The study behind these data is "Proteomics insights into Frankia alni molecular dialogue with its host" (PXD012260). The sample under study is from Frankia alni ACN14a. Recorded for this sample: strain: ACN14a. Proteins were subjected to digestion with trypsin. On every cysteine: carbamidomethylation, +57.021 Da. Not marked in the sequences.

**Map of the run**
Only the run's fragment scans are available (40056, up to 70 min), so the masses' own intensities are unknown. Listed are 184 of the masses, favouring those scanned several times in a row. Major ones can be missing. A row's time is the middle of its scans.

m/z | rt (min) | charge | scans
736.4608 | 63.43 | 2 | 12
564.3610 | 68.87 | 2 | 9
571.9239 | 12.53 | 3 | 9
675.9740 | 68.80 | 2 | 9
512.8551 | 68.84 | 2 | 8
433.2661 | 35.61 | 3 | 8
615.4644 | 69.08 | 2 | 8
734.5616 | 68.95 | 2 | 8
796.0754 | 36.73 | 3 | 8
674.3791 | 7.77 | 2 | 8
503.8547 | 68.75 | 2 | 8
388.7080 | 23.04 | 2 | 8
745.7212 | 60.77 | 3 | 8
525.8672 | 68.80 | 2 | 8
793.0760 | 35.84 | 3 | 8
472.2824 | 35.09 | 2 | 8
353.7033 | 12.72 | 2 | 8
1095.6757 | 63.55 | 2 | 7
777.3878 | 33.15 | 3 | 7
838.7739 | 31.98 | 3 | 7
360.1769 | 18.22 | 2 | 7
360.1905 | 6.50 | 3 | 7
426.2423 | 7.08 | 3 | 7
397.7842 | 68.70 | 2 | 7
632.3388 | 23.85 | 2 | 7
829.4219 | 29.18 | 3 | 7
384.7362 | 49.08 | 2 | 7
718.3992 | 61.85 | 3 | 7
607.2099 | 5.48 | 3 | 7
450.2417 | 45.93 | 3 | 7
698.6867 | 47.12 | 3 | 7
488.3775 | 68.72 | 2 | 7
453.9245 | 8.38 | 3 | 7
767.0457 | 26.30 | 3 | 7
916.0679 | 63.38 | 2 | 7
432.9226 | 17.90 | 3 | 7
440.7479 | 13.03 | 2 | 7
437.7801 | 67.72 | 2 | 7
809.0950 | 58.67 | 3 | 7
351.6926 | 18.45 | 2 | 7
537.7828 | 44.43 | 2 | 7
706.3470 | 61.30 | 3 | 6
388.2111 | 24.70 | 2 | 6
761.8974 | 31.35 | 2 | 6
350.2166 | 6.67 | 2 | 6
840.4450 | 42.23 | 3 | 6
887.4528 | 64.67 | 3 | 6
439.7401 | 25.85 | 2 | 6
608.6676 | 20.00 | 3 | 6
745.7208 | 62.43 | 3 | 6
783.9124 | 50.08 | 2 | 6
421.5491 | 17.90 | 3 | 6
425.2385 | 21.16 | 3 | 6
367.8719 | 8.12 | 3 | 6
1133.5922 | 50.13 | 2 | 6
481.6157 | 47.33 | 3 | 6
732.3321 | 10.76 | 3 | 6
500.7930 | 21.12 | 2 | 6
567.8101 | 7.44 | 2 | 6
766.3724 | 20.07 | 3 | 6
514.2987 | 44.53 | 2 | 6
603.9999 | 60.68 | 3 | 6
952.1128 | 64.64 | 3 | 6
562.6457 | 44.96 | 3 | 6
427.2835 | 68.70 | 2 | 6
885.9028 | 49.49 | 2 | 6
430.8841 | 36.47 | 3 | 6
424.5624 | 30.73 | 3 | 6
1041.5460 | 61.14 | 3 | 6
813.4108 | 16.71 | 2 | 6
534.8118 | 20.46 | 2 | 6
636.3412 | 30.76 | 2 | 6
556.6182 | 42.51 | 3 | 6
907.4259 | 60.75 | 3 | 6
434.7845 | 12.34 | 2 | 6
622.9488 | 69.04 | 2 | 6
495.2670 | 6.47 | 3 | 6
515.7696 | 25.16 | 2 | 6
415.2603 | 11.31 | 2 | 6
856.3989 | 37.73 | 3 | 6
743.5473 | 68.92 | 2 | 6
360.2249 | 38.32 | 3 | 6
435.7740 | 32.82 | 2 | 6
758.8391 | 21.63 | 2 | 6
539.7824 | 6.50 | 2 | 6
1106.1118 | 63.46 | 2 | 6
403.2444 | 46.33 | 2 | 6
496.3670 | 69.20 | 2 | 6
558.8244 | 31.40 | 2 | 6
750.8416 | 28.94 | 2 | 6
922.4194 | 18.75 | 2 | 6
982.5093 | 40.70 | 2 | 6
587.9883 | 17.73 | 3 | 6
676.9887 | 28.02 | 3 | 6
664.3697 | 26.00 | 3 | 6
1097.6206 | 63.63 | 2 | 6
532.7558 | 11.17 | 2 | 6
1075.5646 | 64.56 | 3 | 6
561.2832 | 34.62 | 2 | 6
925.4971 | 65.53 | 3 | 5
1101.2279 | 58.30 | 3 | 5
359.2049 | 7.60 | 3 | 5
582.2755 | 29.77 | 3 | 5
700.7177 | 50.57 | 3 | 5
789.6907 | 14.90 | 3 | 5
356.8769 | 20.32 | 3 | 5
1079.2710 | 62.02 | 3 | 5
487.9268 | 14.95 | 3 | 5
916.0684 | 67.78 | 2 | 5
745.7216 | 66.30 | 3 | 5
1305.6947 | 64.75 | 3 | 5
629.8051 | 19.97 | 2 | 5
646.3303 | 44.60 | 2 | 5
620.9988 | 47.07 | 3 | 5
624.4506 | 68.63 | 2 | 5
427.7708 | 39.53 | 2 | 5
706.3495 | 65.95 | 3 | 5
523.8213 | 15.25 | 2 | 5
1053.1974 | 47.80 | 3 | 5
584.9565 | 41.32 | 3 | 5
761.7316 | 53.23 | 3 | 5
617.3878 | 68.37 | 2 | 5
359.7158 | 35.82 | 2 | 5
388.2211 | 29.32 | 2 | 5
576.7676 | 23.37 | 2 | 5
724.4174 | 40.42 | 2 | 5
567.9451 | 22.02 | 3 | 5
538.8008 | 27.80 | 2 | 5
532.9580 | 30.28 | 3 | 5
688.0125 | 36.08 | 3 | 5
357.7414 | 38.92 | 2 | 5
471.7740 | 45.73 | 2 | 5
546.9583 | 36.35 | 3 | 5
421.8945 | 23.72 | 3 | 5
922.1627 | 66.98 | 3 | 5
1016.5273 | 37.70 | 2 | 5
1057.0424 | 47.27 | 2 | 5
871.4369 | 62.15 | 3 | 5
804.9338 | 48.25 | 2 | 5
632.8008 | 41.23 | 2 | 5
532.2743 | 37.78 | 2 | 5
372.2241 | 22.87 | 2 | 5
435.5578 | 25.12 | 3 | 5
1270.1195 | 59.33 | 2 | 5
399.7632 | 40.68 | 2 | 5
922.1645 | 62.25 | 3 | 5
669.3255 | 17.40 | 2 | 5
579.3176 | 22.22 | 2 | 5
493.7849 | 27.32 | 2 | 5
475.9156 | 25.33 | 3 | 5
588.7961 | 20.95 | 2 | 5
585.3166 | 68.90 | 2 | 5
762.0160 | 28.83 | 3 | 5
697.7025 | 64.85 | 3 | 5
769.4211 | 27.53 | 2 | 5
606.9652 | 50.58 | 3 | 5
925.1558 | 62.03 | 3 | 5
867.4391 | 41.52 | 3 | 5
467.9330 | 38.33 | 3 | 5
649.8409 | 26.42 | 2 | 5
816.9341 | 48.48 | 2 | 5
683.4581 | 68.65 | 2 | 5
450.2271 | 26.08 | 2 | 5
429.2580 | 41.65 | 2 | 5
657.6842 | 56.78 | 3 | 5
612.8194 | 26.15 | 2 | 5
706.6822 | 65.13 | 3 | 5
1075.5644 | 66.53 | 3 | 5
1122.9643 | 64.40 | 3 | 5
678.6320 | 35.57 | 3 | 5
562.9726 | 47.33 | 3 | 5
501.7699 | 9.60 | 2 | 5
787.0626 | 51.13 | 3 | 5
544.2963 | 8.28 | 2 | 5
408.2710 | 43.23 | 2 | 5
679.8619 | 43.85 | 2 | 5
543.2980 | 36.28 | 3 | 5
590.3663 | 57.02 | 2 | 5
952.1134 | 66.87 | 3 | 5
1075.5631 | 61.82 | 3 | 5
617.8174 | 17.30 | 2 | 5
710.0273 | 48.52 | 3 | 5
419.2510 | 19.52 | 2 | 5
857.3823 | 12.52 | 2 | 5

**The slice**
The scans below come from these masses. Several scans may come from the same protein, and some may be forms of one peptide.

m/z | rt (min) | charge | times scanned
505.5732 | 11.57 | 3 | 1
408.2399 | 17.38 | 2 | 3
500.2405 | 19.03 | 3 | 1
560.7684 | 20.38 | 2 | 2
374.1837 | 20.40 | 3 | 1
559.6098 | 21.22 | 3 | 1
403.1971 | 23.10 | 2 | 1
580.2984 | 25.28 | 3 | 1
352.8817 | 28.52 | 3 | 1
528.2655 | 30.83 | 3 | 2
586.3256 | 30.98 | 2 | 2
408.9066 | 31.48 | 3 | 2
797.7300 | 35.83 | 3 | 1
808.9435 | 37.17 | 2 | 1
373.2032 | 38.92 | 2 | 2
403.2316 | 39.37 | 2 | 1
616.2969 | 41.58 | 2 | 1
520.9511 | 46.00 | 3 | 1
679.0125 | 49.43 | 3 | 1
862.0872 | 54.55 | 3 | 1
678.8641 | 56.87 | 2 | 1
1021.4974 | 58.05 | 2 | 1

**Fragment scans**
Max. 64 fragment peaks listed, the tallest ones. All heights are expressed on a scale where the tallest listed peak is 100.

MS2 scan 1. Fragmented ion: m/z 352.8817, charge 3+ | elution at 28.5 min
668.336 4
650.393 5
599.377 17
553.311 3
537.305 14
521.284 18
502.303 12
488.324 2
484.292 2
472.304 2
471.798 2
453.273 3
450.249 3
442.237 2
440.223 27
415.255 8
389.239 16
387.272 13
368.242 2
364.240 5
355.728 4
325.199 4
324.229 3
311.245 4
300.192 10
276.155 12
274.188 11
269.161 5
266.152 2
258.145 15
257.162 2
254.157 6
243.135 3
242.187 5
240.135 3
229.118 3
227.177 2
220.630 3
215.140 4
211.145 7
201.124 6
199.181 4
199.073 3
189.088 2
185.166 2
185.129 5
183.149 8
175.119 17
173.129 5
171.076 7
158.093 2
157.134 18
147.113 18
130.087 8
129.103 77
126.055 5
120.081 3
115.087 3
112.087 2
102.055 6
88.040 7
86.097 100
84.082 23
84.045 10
Identified fragments: L/I immonium 86.097; y(1)-H2O 129.103; K-NH3 immonium 84.082; y(1) 147.113; y(5) 599.377; y(3) 389.239; y(2)-H2O 258.145; b(5)-H2O 537.305; y(2) 276.155; y(5)(2+) 300.192; E-H2O immonium 84.045; y(1)-NH3 130.087; a(1) 102.055; y(6)(2+) 364.240; b(6)-H2O 650.393; y(6)-NH3(2+) 355.728; b(2)-H2O 199.073; b(4)-H2O(2+) 220.630; internal PLLE 453.273; internal PLL 324.229; a(2) 189.088
Ranked matches:
#1 ESLKPLLEK (confidence 0.99)
From: SigH putative RNA polymerase sigma factor (sigH, Q0RD56)
Another precursor seems to contribute: RPADLDLVR (3+, m/z 352.20): y(1) 175.119; y(2) 274.188; b(3) 325.199; y(3) 387.272; b(4) 440.223; b(5) 553.311; b(6) 668.336

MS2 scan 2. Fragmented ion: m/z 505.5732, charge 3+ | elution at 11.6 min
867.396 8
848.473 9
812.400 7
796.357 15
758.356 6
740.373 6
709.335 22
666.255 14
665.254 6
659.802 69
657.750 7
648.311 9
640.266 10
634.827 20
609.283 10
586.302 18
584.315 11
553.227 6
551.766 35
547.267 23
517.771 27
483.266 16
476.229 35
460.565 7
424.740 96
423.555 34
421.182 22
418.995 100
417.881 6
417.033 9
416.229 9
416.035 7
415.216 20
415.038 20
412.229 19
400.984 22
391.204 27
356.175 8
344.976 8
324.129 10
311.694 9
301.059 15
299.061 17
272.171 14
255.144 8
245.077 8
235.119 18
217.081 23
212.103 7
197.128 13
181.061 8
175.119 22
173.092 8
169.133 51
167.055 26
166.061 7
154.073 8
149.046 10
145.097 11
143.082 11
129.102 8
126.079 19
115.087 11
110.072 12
Identified fragments: y(4) 476.229; y(5) 547.267; y(1) 175.119; y(4)-CH4SO 412.229; y(5)-CH4SO 483.266; b(9) 796.357; y(2) 272.171; H immonium 110.072; b(2) 143.082; y(6)-CH4SO 584.315; a(2) 115.087; b(7) 640.266; y(6) 648.311; y(2)-NH3 255.144; b(10) 867.396; y(8)-H2O 758.356
Ranked matches:
#1 AATGHDSVGATAGM[Oxidation]PR (confidence 0.99)
From: Acetoin utilization protein AcuC (acuC, Q0RDY9)

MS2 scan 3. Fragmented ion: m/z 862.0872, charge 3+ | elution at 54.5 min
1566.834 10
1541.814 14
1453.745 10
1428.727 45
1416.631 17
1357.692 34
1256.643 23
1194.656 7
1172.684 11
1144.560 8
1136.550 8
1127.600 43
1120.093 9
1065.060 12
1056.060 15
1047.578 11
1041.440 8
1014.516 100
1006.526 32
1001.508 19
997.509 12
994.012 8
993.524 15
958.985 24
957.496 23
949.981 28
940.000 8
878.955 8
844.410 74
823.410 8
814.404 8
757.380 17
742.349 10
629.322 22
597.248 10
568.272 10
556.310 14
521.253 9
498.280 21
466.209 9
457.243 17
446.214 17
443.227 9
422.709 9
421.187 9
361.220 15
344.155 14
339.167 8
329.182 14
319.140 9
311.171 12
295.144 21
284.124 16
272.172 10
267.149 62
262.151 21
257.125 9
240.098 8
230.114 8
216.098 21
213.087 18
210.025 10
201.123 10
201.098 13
Identified fragments: y(9) 1014.516; y(7) 844.410; a(2) 267.149; y(13) 1428.727; y(10) 1127.600; y(12) 1357.692; y(11) 1256.643; y(8) 957.496; y(5) 629.322; internal QS 216.098; y(2) 262.151; b(2) 295.144; y(4) 498.280; y(6) 757.380; internal QSQI 457.243; y(3) 361.220; y(14) 1541.814; internal SQI 329.182; internal QSQ 344.155; internal SQI-H2O 311.171; b(5) 597.248; internal IS 201.123; internal FGN 319.140; y(7)(2+) 422.709; b(4) 466.209; internal TQ 230.114; y(21)(2+) 1144.560; b(9) 1041.440; y(16)(2+) 878.955
Ranked matches:
#1 FFGNMTQSQIATELGISQMHVSR via the M+2 peak (confidence 0.98)
From: SigH putative RNA polymerase sigma factor (sigH, Q0RD56)

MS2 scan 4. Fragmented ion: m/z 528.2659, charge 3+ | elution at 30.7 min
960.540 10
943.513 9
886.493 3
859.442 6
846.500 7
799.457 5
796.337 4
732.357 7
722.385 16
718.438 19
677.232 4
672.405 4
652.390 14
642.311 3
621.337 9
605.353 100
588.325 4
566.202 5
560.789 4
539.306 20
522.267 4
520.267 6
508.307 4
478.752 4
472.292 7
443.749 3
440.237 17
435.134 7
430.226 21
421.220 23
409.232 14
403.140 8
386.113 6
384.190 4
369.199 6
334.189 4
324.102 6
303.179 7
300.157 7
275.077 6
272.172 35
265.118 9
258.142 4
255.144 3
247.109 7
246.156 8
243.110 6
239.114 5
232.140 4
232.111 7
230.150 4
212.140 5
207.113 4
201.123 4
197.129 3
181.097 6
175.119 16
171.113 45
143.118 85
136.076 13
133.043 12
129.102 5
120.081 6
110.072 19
Identified fragments: y(5) 605.353; a(2) 143.118; b(2) 171.113; y(2) 272.172; H immonium 110.072; y(6) 718.438; y(1) 175.119; y(3) 409.232; Y immonium 136.076; C(cam) immonium 133.043; y(8) 960.540; y(8)-NH3 943.513; internal CNQ 403.140; y(5)(2+) 303.179; b(3) 300.157; y(7) 846.500; internal NQ 243.110; internal YC 324.102; internal YCNQ 566.202; y(9)(2+) 560.789; precursor-H2O(3+) 522.267; internal PVH 334.189; y(5)-NH3 588.325; internal PV 197.129; y(2)-NH3 255.144
Ranked matches:
#1 AVEYCNQLPVHPR (confidence 0.99)
From: 2-isopropylmalate synthase (leuA, Q0RDJ1)
Another precursor seems to contribute: LGSFLVAHGR (2+, m/z 528.80): y(2) 232.140; y(3) 369.199; y(4) 440.237; y(5) 539.306; y(6) 652.390; y(7) 799.457; y(8) 886.493

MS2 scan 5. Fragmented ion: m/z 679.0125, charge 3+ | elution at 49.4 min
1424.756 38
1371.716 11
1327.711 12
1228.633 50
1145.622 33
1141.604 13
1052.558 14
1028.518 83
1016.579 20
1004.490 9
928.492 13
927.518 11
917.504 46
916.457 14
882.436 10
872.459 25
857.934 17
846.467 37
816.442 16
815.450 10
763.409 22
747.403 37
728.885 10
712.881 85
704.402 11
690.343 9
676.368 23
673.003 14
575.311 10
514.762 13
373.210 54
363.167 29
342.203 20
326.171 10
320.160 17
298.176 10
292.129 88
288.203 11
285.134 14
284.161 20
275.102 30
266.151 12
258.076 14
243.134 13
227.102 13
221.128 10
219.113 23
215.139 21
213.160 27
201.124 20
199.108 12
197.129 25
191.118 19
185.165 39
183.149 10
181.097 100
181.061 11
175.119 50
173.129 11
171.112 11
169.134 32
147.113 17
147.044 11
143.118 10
Identified fragments: b(2) 292.129; y(12)(2+) 712.881; y(8) 1028.518; y(3) 373.210; y(10) 1228.633; y(12) 1424.756; b(2)-NH3 275.102; b(3) 363.167; y(15)(2+) 872.459; y(13)(2+) 763.409; internal PVS 284.161; internal AFT 320.160; y(1) 147.113; y(6) 816.442; y(9) 1141.604; y(8)(2+) 514.762; y(11) 1327.711; internal PVS-H2O 266.151; internal TPV 298.176; internal LPD 326.171
Ranked matches:
#1 YQAFTPVSLPDRTWPEK (confidence 0.99)
From: 2-isopropylmalate synthase (leuA, Q0RDJ1)

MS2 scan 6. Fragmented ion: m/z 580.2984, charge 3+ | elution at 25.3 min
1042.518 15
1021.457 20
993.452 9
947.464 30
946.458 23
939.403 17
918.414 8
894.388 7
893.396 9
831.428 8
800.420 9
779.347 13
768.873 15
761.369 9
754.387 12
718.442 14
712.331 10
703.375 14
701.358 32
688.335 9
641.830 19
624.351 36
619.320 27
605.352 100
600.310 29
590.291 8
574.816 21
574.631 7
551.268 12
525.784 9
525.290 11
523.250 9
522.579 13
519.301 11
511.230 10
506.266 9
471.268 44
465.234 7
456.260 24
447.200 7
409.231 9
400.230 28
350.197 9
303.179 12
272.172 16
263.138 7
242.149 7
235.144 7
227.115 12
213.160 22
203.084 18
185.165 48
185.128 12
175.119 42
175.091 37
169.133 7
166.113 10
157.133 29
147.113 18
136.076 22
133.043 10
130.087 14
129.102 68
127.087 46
Against scan 4, the neutral mass is about 156.10 Da heavier. Shared peaks include that scan's y(1), y(2), y(3), y(5), y(5)(2+) and y(6). Shifted by that mass: scan 4's b(3) to 456.260 (b(4) here).
Identified fragments: y(5) 605.352; y(1) 175.119; b(5) 619.320; b(4) 456.260; Y immonium 136.076; b(8) 1021.457; y(2) 272.172; y(6) 718.442; b(6) 779.347; y(5)(2+) 303.179; C(cam) immonium 133.043; b(8)(2+) 511.230; y(3) 409.231; b(7) 893.396; a(8) 993.452; b(7)(2+) 447.200
Ranked matches:
#1 RAVEYCNQLPVHPR (confidence 0.99)
From: 2-isopropylmalate synthase (leuA, Q0RDJ1)

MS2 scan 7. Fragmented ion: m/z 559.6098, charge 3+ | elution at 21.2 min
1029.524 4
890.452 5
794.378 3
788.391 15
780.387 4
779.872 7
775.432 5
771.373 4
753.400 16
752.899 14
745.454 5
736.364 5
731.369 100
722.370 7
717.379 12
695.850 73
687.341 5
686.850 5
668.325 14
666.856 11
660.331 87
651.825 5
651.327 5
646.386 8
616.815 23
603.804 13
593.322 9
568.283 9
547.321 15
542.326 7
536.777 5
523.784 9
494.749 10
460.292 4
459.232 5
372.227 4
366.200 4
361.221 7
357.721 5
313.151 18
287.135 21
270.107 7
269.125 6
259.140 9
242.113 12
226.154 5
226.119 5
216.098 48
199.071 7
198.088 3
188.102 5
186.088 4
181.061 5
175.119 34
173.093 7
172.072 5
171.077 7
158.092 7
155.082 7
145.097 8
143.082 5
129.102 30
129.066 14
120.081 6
Identified fragments: y(14)(2+) 731.369; y(12)(2+) 660.331; y(13)(2+) 695.850; b(2) 216.098; y(1) 175.119; y(11)(2+) 616.815; b(3) 287.135; y(5) 547.321; y(15)(2+) 788.391; a(3) 259.140; y(9)(2+) 523.784; y(6) 646.386; b(3)-NH3 270.107; y(14)-H2O(2+) 722.370; b(2)-NH3 199.071; y(15)-NH3(2+) 779.872; y(1)-NH3 158.092; y(3) 361.221; b(3)-H2O 269.125; y(13)-NH3(2+) 687.341; y(7) 775.432; y(12)-NH3(2+) 651.825; y(12)-H2O(2+) 651.327; a(2) 188.102; internal AA 143.082; y(13)-H2O(2+) 686.850; y(8) 890.452; y(9)-NH3 1029.524; internal NA 186.088; y(4) 460.292; b(2)-H2O 198.088
Ranked matches:
#1 TNAASGERDEVSVSVR (confidence 0.99)
From: 2-isopropylmalate synthase (leuA, Q0RDJ1)

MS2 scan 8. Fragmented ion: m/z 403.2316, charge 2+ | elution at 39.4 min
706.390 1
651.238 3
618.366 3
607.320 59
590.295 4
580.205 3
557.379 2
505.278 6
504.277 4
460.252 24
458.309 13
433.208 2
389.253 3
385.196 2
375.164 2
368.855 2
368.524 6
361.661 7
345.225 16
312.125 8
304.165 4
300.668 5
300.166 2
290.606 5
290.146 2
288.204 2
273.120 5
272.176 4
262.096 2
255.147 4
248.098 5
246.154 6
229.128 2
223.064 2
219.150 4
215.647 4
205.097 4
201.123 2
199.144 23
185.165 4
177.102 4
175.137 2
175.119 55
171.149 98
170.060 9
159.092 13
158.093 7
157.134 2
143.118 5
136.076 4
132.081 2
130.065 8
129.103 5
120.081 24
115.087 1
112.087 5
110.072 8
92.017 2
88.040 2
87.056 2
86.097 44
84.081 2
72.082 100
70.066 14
Identified fragments: V immonium 72.082; a(2) 171.149; y(5) 607.320; y(1) 175.119; L/I immonium 86.097; y(4) 460.252; F immonium 120.081; b(2) 199.144; y(1)-NH3 158.093; R-NH3 immonium 112.087; y(2)-NH3 273.120; y(5)(2+) 304.165; y(5)-NH3 590.295; internal FG-CO 177.102; internal FG 205.097; y(2) 290.146; internal FGLD 433.208; D immonium 88.040; y(6) 706.390
Ranked matches:
#1 VVFGLDR (confidence 0.99)
From: 2-isopropylmalate synthase (leuA, Q0RDJ1)

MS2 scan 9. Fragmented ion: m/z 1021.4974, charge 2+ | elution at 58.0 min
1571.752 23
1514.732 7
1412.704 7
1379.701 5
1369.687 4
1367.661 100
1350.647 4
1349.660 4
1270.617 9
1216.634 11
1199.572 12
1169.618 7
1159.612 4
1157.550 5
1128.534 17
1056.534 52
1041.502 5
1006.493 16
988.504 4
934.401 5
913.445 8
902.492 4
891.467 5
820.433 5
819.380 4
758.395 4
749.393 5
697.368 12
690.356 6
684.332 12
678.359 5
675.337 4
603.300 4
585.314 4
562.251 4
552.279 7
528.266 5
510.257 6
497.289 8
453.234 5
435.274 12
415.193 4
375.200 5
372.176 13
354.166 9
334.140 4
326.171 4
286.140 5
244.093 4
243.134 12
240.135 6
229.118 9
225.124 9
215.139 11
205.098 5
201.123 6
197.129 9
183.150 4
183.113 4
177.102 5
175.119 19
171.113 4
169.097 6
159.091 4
Identified fragments: y(12) 1367.661; y(14) 1571.752; y(1) 175.119; y(9) 1128.534; b(3) 372.176; y(3) 435.274; b(2) 243.134; y(12)(2+) 684.332; y(10) 1199.572; y(5) 697.368; a(2) 215.139; b(3)-H2O 354.166; b(2)-H2O 225.124; y(11) 1270.617; y(7) 913.445; y(13) 1514.732; internal PA 169.097; b(5)-H2O 510.257; internal PAA 240.135; y(8) 1041.502; b(4)-H2O 453.234; internal EVG 286.140; b(5) 528.266; internal GF-CO 177.102; internal GF 205.098; b(6) 675.337; y(12)-NH3 1350.647; y(12)-H2O 1349.660
Ranked matches:
#1 EIEVGFPAASQTDFDFIR (confidence 0.99)
From: 2-isopropylmalate synthase (leuA, Q0RDJ1)
Another precursor seems to contribute: DLAQHIAAADPLYVTADQIPNEVLEAER (3+, m/z 1021.52): b(2) 229.118; y(3) 375.200; b(6) 678.359; b(7) 749.393; b(8) 820.433; b(9) 891.467; b(10) 1006.493; y(9) 1056.534; y(10) 1169.618; b(12) 1216.634; b(13) 1379.701; y(12) 1412.704

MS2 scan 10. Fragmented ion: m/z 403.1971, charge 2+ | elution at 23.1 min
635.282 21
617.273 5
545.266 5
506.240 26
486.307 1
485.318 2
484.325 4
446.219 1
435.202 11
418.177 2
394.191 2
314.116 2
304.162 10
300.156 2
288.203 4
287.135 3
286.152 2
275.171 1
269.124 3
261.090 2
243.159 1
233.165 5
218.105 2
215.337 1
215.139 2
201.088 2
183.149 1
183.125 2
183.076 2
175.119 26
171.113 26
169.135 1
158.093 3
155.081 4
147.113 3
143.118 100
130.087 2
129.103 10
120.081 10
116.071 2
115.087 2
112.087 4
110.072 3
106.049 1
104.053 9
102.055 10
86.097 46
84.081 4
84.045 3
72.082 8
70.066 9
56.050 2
Identified fragments: a(2) 143.118; L/I immonium 86.097; y(4) 506.240; y(1) 175.119; b(2) 171.113; y(5) 635.282; y(3) 435.202; E immonium 102.055; y(2) 304.162; M immonium 104.053; y(5)-H2O 617.273; R-NH3 immonium 112.087; y(1)-NH3 158.093; E-H2O immonium 84.045; y(2)-NH3 287.135; y(3)-NH3 418.177; internal ME 261.090; precursor-H2O(2+) 394.191; internal EA-H2O 183.076; b(3) 300.156; internal EA 201.088; y(2)-H2O 286.152
Ranked matches:
#1 GLEAMER (confidence 0.99)
From: 2-isopropylmalate synthase (leuA, Q0RDJ1)

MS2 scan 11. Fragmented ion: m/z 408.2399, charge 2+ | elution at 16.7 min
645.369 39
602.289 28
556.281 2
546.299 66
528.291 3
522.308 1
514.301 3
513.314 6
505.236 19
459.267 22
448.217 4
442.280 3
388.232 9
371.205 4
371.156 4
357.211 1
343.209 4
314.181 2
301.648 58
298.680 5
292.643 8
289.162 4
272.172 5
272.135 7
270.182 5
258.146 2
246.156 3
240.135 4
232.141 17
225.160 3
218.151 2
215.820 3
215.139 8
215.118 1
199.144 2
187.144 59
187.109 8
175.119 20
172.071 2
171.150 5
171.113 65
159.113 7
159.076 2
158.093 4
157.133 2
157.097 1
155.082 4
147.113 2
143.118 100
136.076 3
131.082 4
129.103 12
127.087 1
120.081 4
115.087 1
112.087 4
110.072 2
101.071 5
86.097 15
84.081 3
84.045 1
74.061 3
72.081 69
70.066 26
Identified fragments: a(2) 143.118; V immonium 72.081; y(5) 546.299; b(2) 171.113; y(6) 645.369; y(4) 459.267; y(1) 175.119; y(3) 388.232; internal VS 187.109; internal VS-CO 159.113; y(2)-NH3 272.135; b(3) 270.182; internal VV-CO 171.150; internal VSA-H2O 240.135; y(2) 289.162; R-NH3 immonium 112.087; y(1)-NH3 158.093; internal SA-CO 131.082; y(3)-NH3 371.205; y(5)-H2O 528.291; internal SA 159.076; internal VSA 258.146; internal VV 199.144; y(6)-H2O(2+) 314.181; b(4) 357.211
Ranked matches:
#1 AVVSAVNR (confidence 0.99)
From: 2-isopropylmalate synthase (leuA, Q0RDJ1)

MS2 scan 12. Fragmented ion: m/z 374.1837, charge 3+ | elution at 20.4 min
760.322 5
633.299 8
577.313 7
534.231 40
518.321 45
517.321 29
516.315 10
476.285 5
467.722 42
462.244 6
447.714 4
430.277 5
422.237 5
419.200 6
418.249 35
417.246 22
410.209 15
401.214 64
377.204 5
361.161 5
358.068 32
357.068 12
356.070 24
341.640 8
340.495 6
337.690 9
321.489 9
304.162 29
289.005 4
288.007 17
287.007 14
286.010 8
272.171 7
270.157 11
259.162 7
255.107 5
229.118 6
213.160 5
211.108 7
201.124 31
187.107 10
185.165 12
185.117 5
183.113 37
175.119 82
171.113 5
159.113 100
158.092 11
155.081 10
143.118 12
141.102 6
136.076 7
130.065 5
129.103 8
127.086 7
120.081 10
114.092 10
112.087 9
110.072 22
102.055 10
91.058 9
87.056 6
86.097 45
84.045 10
Identified fragments: a(2) 159.113; y(1) 175.119; y(3) 401.214; y(7)(2+) 467.722; internal DRFD 534.231; y(2) 304.162; y(6)(2+) 410.209; y(1)-NH3 158.092; E-H2O immonium 84.045; E immonium 102.055; F immonium 120.081; b(2) 187.107; R-NH3 immonium 112.087; internal DRF 419.200
Ranked matches:
#1 SVDRFDPER (confidence 0.99)
From: SigH putative RNA polymerase sigma factor (sigH, Q0RD56)

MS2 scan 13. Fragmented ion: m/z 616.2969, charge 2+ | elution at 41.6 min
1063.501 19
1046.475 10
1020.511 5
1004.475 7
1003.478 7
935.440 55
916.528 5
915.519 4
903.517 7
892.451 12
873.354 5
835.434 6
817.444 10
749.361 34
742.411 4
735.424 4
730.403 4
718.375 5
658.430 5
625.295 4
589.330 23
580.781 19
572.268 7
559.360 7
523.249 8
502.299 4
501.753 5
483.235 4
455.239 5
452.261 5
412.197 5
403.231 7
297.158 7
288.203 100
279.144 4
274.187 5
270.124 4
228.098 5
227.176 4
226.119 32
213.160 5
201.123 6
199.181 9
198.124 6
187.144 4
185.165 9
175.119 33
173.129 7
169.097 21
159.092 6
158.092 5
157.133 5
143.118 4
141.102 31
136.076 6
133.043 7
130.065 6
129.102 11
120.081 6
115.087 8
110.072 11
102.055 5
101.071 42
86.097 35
Identified fragments: y(2) 288.203; y(7) 935.440; Q immonium 101.071; L/I immonium 86.097; y(6) 749.361; y(1) 175.119; internal PQ 226.119; a(2) 141.102; y(5) 589.330; b(2) 169.097; y(8) 1063.501; y(9)(2+) 580.781; y(8)-NH3 1046.475; y(8)-H2O(2+) 523.249; y(3) 403.231; b(3) 297.158; y(9)-NH3(2+) 572.268; C(cam) immonium 133.043; W immonium 159.092; internal PQ-CO 198.124; internal PQW 412.197; y(1)-NH3 158.092; a(4) 455.239; b(3)-H2O 279.144; y(4) 502.299; b(4) 483.235
Ranked matches:
#1 APQWCSVDLR (confidence 0.99)
From: 2-isopropylmalate synthase (leuA, Q0RDJ1)

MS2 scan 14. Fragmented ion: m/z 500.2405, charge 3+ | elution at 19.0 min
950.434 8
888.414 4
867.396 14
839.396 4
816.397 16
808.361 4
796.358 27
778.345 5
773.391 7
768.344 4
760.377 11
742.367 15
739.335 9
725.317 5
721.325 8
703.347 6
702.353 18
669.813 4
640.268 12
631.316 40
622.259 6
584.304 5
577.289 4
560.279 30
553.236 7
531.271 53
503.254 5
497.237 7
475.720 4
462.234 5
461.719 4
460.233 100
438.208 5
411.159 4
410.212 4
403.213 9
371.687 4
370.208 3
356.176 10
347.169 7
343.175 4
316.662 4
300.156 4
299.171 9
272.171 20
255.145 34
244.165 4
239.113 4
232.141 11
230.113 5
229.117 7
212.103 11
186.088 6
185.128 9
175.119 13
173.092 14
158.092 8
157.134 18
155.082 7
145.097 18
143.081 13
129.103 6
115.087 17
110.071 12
Relative to scan 2, the neutral mass is about 16.00 Da lighter. Recurring here: scan 2's b(2), b(7), b(9), b(10), y(1) and y(2). Shifted by that mass: that scan's y(4) to 460.233, y(5) to 531.271.
Identified fragments: y(4) 460.233; y(5) 531.271; y(2)-NH3 255.145; b(9) 796.358; y(2) 272.171; internal AT-CO 145.097; a(2) 115.087; y(8)-H2O 742.367; b(10) 867.396; internal AT 173.092; b(2) 143.081; y(1) 175.119; b(7) 640.268; H immonium 110.071; y(8) 760.377; internal ATG-H2O 212.103; y(3) 403.213; b(8) 739.335; b(11)-H2O 950.434; y(1)-NH3 158.092; b(8)-H2O 721.325; internal AT-H2O 155.082; b(6) 553.236; b(7)-H2O 622.259; b(5) 438.208; b(9)-H2O 778.345; internal ATG 230.113; y(7)-H2O(2+) 343.175; a(10) 839.396; y(6)(2+) 316.662; internal TGHD 411.159; b(11)-H2O(2+) 475.720; y(8)-H2O(2+) 371.687; a(5) 410.212; y(14)-H2O(2+) 669.813
Ranked matches:
#1 AATGHDSVGATAGMPR (confidence 0.99)
From: Acetoin utilization protein AcuC (acuC, Q0RDY9)

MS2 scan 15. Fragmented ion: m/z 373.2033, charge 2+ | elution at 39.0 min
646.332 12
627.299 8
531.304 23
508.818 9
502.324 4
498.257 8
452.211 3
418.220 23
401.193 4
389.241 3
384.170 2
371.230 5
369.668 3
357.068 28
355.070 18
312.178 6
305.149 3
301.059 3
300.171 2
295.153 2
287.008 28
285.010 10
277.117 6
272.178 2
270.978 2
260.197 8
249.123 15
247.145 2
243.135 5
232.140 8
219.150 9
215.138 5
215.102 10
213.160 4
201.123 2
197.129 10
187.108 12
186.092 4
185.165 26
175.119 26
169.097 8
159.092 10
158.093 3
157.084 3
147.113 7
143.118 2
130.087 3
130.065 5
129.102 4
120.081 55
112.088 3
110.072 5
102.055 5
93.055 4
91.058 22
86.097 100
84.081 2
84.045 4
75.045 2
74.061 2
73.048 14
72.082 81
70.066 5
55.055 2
Identified fragments: none
Ranked matches: no reliable match

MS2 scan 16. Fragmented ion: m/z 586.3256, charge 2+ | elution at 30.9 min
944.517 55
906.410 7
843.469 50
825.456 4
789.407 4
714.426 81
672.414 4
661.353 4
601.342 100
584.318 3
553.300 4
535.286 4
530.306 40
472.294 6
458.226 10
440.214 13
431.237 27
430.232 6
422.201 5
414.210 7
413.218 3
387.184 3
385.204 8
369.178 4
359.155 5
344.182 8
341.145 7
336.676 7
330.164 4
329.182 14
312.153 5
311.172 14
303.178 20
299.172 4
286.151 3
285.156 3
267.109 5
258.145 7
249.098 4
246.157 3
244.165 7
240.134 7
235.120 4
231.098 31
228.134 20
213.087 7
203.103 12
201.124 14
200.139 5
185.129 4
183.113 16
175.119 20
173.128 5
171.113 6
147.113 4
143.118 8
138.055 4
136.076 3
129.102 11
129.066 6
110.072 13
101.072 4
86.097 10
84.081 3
Identified fragments: y(6) 601.342; y(7) 714.426; y(9) 944.517; y(8) 843.469; y(5) 530.306; internal TE 231.098; y(4) 431.237; b(3) 228.134; y(1) 175.119; y(3) 303.178; internal VT-H2O 183.113; b(4)-H2O 311.172; b(4) 329.182; internal VT 201.124; b(5)-H2O 440.214; internal TE-CO 203.103; L/I immonium 86.097; b(5) 458.226; internal AV-CO 143.118; internal TEI 344.182; internal GVT-H2O 240.134; y(4)-NH3 414.210; internal GVT 258.145; internal TE-H2O 213.087; internal AV 171.113; b(2) 129.066; a(5) 430.232; internal VT-CO 173.128; a(3) 200.139; y(8)-H2O 825.456; a(2) 101.072; b(6)-H2O 553.300; internal VTE 330.164; internal IA 185.129; internal AVQ 299.172; internal VQG 285.156; y(3)-NH3 286.151; y(2) 246.157; y(6)-NH3 584.318
Ranked matches:
#1 AGVTEIAVQGAR (confidence 0.99)
From: 2-isopropylmalate synthase (leuA, Q0RDJ1)

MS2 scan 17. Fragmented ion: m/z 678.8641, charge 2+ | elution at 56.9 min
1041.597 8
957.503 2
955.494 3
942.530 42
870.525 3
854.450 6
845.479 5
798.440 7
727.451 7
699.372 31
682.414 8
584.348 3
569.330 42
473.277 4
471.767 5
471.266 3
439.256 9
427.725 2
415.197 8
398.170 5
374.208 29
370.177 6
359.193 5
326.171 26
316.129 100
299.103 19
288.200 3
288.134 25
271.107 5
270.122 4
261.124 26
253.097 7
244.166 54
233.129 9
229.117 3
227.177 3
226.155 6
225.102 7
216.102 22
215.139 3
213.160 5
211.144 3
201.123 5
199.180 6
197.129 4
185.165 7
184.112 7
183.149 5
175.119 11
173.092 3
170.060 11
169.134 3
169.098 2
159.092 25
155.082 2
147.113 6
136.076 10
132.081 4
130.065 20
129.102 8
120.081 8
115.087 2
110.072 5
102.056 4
Identified fragments: b(2) 316.129; y(2) 244.166; y(8) 942.530; y(5) 569.330; internal PYLPID 699.372; internal PYL 374.208; internal EVP 326.171; internal PY 261.124; W immonium 159.092; a(2) 288.134; Y immonium 136.076; internal LPID 439.256; internal PY-CO 233.129; y(1)-H2O 129.102; b(3) 415.197; y(6) 682.414; y(9) 1041.597; y(2)-H2O 226.155; y(1) 147.113; y(7) 845.479; y(3) 359.193; internal LP-CO 183.149; y(8)(2+) 471.767; internal EV-CO 201.123; internal VPYL 473.277; internal VP 197.129; E immonium 102.056; internal LP 211.144; internal EV 229.117; internal PYLPI 584.348; internal VP-CO 169.134
Ranked matches:
#1 WEVPYLPIDPK (confidence 0.99)
From: 2-isopropylmalate synthase (leuA, Q0RDJ1)

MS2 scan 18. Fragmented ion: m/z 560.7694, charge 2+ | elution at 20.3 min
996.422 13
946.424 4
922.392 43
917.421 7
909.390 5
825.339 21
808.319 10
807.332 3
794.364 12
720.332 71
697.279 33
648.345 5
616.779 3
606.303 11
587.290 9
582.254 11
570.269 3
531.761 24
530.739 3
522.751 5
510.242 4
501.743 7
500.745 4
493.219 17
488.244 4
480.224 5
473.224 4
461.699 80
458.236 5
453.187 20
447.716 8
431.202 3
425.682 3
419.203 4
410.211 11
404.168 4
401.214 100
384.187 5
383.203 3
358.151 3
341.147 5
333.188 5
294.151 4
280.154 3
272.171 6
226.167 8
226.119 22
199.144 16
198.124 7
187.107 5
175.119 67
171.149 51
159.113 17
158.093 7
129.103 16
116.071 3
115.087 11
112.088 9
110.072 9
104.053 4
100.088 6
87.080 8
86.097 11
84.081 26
Identified fragments: y(7)(2+) 461.699; y(1) 175.119; a(2) 171.149; y(7) 922.392; y(5) 697.279; internal PQ 226.119; y(6) 825.339; y(7)-NH3(2+) 453.187; b(2) 199.144; y(4) 582.254; y(6)-NH3 808.319; R-NH3 immonium 112.088; internal PQ-CO 198.124; y(1)-NH3 158.093; internal PQD 341.147; b(8) 946.424; y(6)-H2O(2+) 404.168; y(6)-H2O 807.332
Ranked matches:
#1 VVPQDEYDR (confidence 0.75)
#2 SVDRFDPER (confidence 0.20)
More than one peptide fits the precursor and some of the fragments.
From: Cytochrome c oxidase subunit 2 (cyoA, Q0RFI0), if the peptide is right

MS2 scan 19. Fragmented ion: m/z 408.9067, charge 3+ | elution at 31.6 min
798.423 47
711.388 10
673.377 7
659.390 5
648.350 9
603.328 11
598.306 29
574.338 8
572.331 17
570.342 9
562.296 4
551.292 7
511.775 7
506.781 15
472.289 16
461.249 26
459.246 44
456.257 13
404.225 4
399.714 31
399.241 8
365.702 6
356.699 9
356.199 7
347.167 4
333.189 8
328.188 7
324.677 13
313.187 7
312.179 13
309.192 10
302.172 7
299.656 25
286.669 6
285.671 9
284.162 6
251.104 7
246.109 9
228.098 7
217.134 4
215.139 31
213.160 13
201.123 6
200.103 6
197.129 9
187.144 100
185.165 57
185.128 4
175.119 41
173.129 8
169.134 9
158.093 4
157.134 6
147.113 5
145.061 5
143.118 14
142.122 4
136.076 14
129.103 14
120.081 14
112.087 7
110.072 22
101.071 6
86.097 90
Identified fragments: internal LT-CO 187.144; L/I immonium 86.097; a(2) 185.165; y(7) 798.423; y(1) 175.119; internal LT 215.139; y(7)(2+) 399.714; y(5) 598.306; y(4) 461.249; y(5)(2+) 299.656; H immonium 110.072; y(9)(2+) 506.781; y(8)(2+) 456.257; b(2) 213.160; y(6) 711.388; internal LT-H2O 197.129; y(3) 333.189; internal IS-CO 173.129; y(6)(2+) 356.199; internal TIS 302.172; R-NH3 immonium 112.087; internal TIS-H2O 284.162; internal IS 201.123; Q immonium 101.071; y(1)-NH3 158.093
Ranked matches:
#1 VLTISLHQTGR (confidence 0.99)
From: Acetoin utilization protein AcuC (acuC, Q0RDY9)

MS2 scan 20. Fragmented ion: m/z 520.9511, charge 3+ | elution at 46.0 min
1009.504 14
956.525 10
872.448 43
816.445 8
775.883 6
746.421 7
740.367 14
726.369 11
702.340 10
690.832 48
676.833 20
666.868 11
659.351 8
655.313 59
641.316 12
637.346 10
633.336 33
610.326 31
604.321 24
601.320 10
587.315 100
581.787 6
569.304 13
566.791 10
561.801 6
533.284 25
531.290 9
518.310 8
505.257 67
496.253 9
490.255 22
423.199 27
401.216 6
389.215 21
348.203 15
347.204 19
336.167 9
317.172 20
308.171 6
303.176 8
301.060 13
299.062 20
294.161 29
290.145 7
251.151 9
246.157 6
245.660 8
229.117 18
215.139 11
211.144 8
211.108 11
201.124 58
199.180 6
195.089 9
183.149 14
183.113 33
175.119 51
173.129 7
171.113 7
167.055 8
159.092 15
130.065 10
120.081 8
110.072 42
Identified fragments: y(5) 587.315; y(9)(2+) 505.257; a(2) 201.124; y(1) 175.119; y(8) 872.448; H immonium 110.072; internal PLHGLD 633.336; y(11)(2+) 610.326; y(5)(2+) 294.161; internal HGLD 423.199; y(3) 389.215; b(2) 229.117; internal PLH 348.203; internal LP-CO 183.149; y(9) 1009.504; y(5)-H2O 569.304; b(2)-H2O 211.108; y(12)(2+) 666.868; y(6) 702.340; y(11)-H2O(2+) 601.320; b(9)-H2O 956.525; internal LH 251.151; y(9)-H2O(2+) 496.253; internal HG 195.089; internal LP 211.144; internal PLHGL 518.310; b(7) 746.421; internal GL 171.113; y(2) 290.145; internal LHG 308.171; y(10)(2+) 561.801
Ranked matches:
#1 EVLPLHGLDPTVDR (confidence 0.99)
From: Acetoin utilization protein AcuC (acuC, Q0RDY9)

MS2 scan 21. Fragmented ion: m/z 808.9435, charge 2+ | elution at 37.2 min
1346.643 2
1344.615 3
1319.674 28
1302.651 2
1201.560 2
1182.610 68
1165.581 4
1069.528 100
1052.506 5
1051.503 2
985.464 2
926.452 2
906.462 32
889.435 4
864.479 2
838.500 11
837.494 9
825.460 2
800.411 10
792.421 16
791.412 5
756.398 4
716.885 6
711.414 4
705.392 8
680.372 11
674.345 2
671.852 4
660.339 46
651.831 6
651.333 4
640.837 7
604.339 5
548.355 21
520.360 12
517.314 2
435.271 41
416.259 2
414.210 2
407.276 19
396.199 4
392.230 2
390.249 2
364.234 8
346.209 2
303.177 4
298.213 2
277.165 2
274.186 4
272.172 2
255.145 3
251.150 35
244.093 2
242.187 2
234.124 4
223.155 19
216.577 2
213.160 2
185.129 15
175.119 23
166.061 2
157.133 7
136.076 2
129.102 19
Identified fragments: y(9) 1069.528; y(10) 1182.610; y(11)(2+) 660.339; b(4) 435.271; internal IH 251.150; y(8) 906.462; y(11) 1319.674; y(1) 175.119; b(5) 548.355; internal IH-CO 223.155; a(4) 407.276; y(7) 792.421; b(2) 185.129; a(5) 520.360; internal LIH 364.234; y(6) 705.392; a(2) 157.133; y(11)-NH3(2+) 651.831; y(12)(2+) 716.885; y(5) 604.339; y(9)-NH3 1052.506; y(11)-H2O(2+) 651.333; b(6) 711.414; y(2) 303.177; y(10)-NH3 1165.581; y(8)-NH3 889.435; y(9)-H2O 1051.503; b(7) 825.460; y(4) 517.314; b(3) 298.213; y(11)-NH3 1302.651; Y immonium 136.076; y(3) 416.259
Ranked matches:
#1 ALIHLYNSTSTLQR (confidence 0.99)
From: 2-isopropylmalate synthase (leuA, Q0RDJ1)

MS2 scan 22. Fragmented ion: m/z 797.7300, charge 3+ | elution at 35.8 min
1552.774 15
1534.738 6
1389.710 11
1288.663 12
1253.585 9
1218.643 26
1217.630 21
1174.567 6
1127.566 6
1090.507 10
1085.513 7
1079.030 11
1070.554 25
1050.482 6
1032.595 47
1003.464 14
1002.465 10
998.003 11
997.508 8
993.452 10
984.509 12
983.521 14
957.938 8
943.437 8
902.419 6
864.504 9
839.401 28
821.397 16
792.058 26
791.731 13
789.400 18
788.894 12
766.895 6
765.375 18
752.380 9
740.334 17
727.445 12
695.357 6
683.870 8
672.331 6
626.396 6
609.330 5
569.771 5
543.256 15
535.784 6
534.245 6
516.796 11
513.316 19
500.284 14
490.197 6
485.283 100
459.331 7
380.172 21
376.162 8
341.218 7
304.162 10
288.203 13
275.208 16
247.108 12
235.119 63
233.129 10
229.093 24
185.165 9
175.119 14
Identified fragments: b(2) 235.119; b(8) 839.401; precursor-NH3(3+) 792.058; y(11)+i 1218.643; y(10) 1070.554; y(11) 1217.630; b(3)-H2O 380.172; b(7) 740.334; y(2) 275.208; b(8)-H2O 821.397; y(14) 1552.774; b(10)-H2O(2+) 543.256; y(9) 983.521; precursor-H2O(3+) 791.731; y(12) 1288.663; y(19)(2+)+i 998.003; y(13) 1389.710; y(20)(2+) 1079.030; b(9) 1002.465; b(19)-H2O(2+) 993.452; b(18)-H2O(2+) 957.938; y(19)(2+) 997.508; y(4) 459.331; b(10)-H2O 1085.513; y(10)(2+) 535.784; b(20)-NH3(2+) 1050.482; y(14)-H2O 1534.738; internal PYGGD 490.197; y(21)(2+) 1127.566; y(13)(2+) 695.357; b(11) 1174.567
Ranked matches:
#1 HPYGGDLVYTAFSGSHQDAIKK (confidence 0.99)
From: 2-isopropylmalate synthase (leuA, Q0RDJ1)

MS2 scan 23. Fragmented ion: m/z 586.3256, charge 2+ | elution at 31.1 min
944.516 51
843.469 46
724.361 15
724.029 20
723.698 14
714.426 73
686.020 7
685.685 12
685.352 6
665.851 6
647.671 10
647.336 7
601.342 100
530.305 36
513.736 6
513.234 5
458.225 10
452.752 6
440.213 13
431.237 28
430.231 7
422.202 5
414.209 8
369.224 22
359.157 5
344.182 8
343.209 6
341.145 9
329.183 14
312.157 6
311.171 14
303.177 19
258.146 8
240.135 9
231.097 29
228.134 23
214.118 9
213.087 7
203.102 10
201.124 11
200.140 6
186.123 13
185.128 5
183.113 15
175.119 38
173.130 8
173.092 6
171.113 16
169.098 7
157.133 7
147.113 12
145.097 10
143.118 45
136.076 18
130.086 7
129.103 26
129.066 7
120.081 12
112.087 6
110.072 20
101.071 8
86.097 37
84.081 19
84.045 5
Same precursor as scan 16 and at about the same time. Recurring here: scan 16's y(1), y(3), y(4), y(5), y(6), y(7), y(8) and y(9).
Identified fragments: y(6) 601.342; y(7) 714.426; y(9) 944.516; y(8) 843.469; internal AV-CO 143.118; y(1) 175.119; L/I immonium 86.097; y(5) 530.305; internal TE 231.097; y(4) 431.237; b(3) 228.134; y(3) 303.177; internal AV 171.113; internal VT-H2O 183.113; b(4) 329.183; b(4)-H2O 311.171; b(5)-H2O 440.213; internal VT 201.124; b(5) 458.225; internal TE-CO 203.102; internal GVT-H2O 240.135; a(2) 101.071; internal GVT 258.146; y(4)-NH3 414.209; internal VT-CO 173.130; internal TEI 344.182; b(2) 129.066; a(5) 430.231; internal IA-CO 157.133; internal TE-H2O 213.087; R-NH3 immonium 112.087; a(3) 200.140; E-H2O immonium 84.045; internal IA 185.128
Ranked matches:
#1 AGVTEIAVQGAR (confidence 0.99)
From: 2-isopropylmalate synthase (leuA, Q0RDJ1)

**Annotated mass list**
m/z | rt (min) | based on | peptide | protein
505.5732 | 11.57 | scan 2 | AATGHDSVGATAGM[Oxidation]PR | acuC
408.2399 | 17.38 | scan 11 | AVVSAVNR | leuA
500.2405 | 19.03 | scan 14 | AATGHDSVGATAGMPR | acuC
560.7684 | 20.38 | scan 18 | VVPQDEYDR (uncertain) | cyoA, if the peptide is right
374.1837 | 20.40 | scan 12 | SVDRFDPER | sigH
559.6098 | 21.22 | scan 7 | TNAASGERDEVSVSVR | leuA
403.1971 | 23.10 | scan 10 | GLEAMER | leuA
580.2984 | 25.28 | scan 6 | RAVEYCNQLPVHPR | leuA
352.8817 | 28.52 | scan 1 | ESLKPLLEK | sigH
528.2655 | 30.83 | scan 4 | AVEYCNQLPVHPR | leuA
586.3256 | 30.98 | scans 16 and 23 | AGVTEIAVQGAR | leuA
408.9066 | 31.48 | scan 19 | VLTISLHQTGR | acuC
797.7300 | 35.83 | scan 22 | HPYGGDLVYTAFSGSHQDAIKK | leuA
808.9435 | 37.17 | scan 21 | ALIHLYNSTSTLQR | leuA
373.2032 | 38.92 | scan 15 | no label | -
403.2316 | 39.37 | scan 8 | VVFGLDR | leuA
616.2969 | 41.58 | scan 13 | APQWCSVDLR | leuA
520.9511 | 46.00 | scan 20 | EVLPLHGLDPTVDR | acuC
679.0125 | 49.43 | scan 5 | YQAFTPVSLPDRTWPEK | leuA
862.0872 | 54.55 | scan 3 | FFGNMTQSQIATELGISQMHVSR via the M+2 peak | sigH
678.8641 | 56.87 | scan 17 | WEVPYLPIDPK | leuA
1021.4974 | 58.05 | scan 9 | EIEVGFPAASQTDFDFIR | leuA

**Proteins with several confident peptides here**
- Scans 1, 3 and 12: 3 peptides of SigH putative RNA polymerase sigma factor (sigH, Q0RD56). These scans cover residues 114-122, 239-247 and 260-282 of its 299 residues.
- Scans 2, 14, 19 and 20: 3 peptides of Acetoin utilization protein AcuC (acuC, Q0RDY9). These scans cover residues 202-212, 360-375 and 409-422 of its 422 residues.
- Scans 4, 5, 6, 7, 8, 9, 10, 11, 13, 16, 17, 21, 22 and 23: 13 peptides of 2-isopropylmalate synthase (leuA, Q0RDJ1). These scans cover residues 24-40, 45-54, 83-100, 138-151, 153-171, 325-367, 373-383, 470-485 and 562-569 of its 599 residues.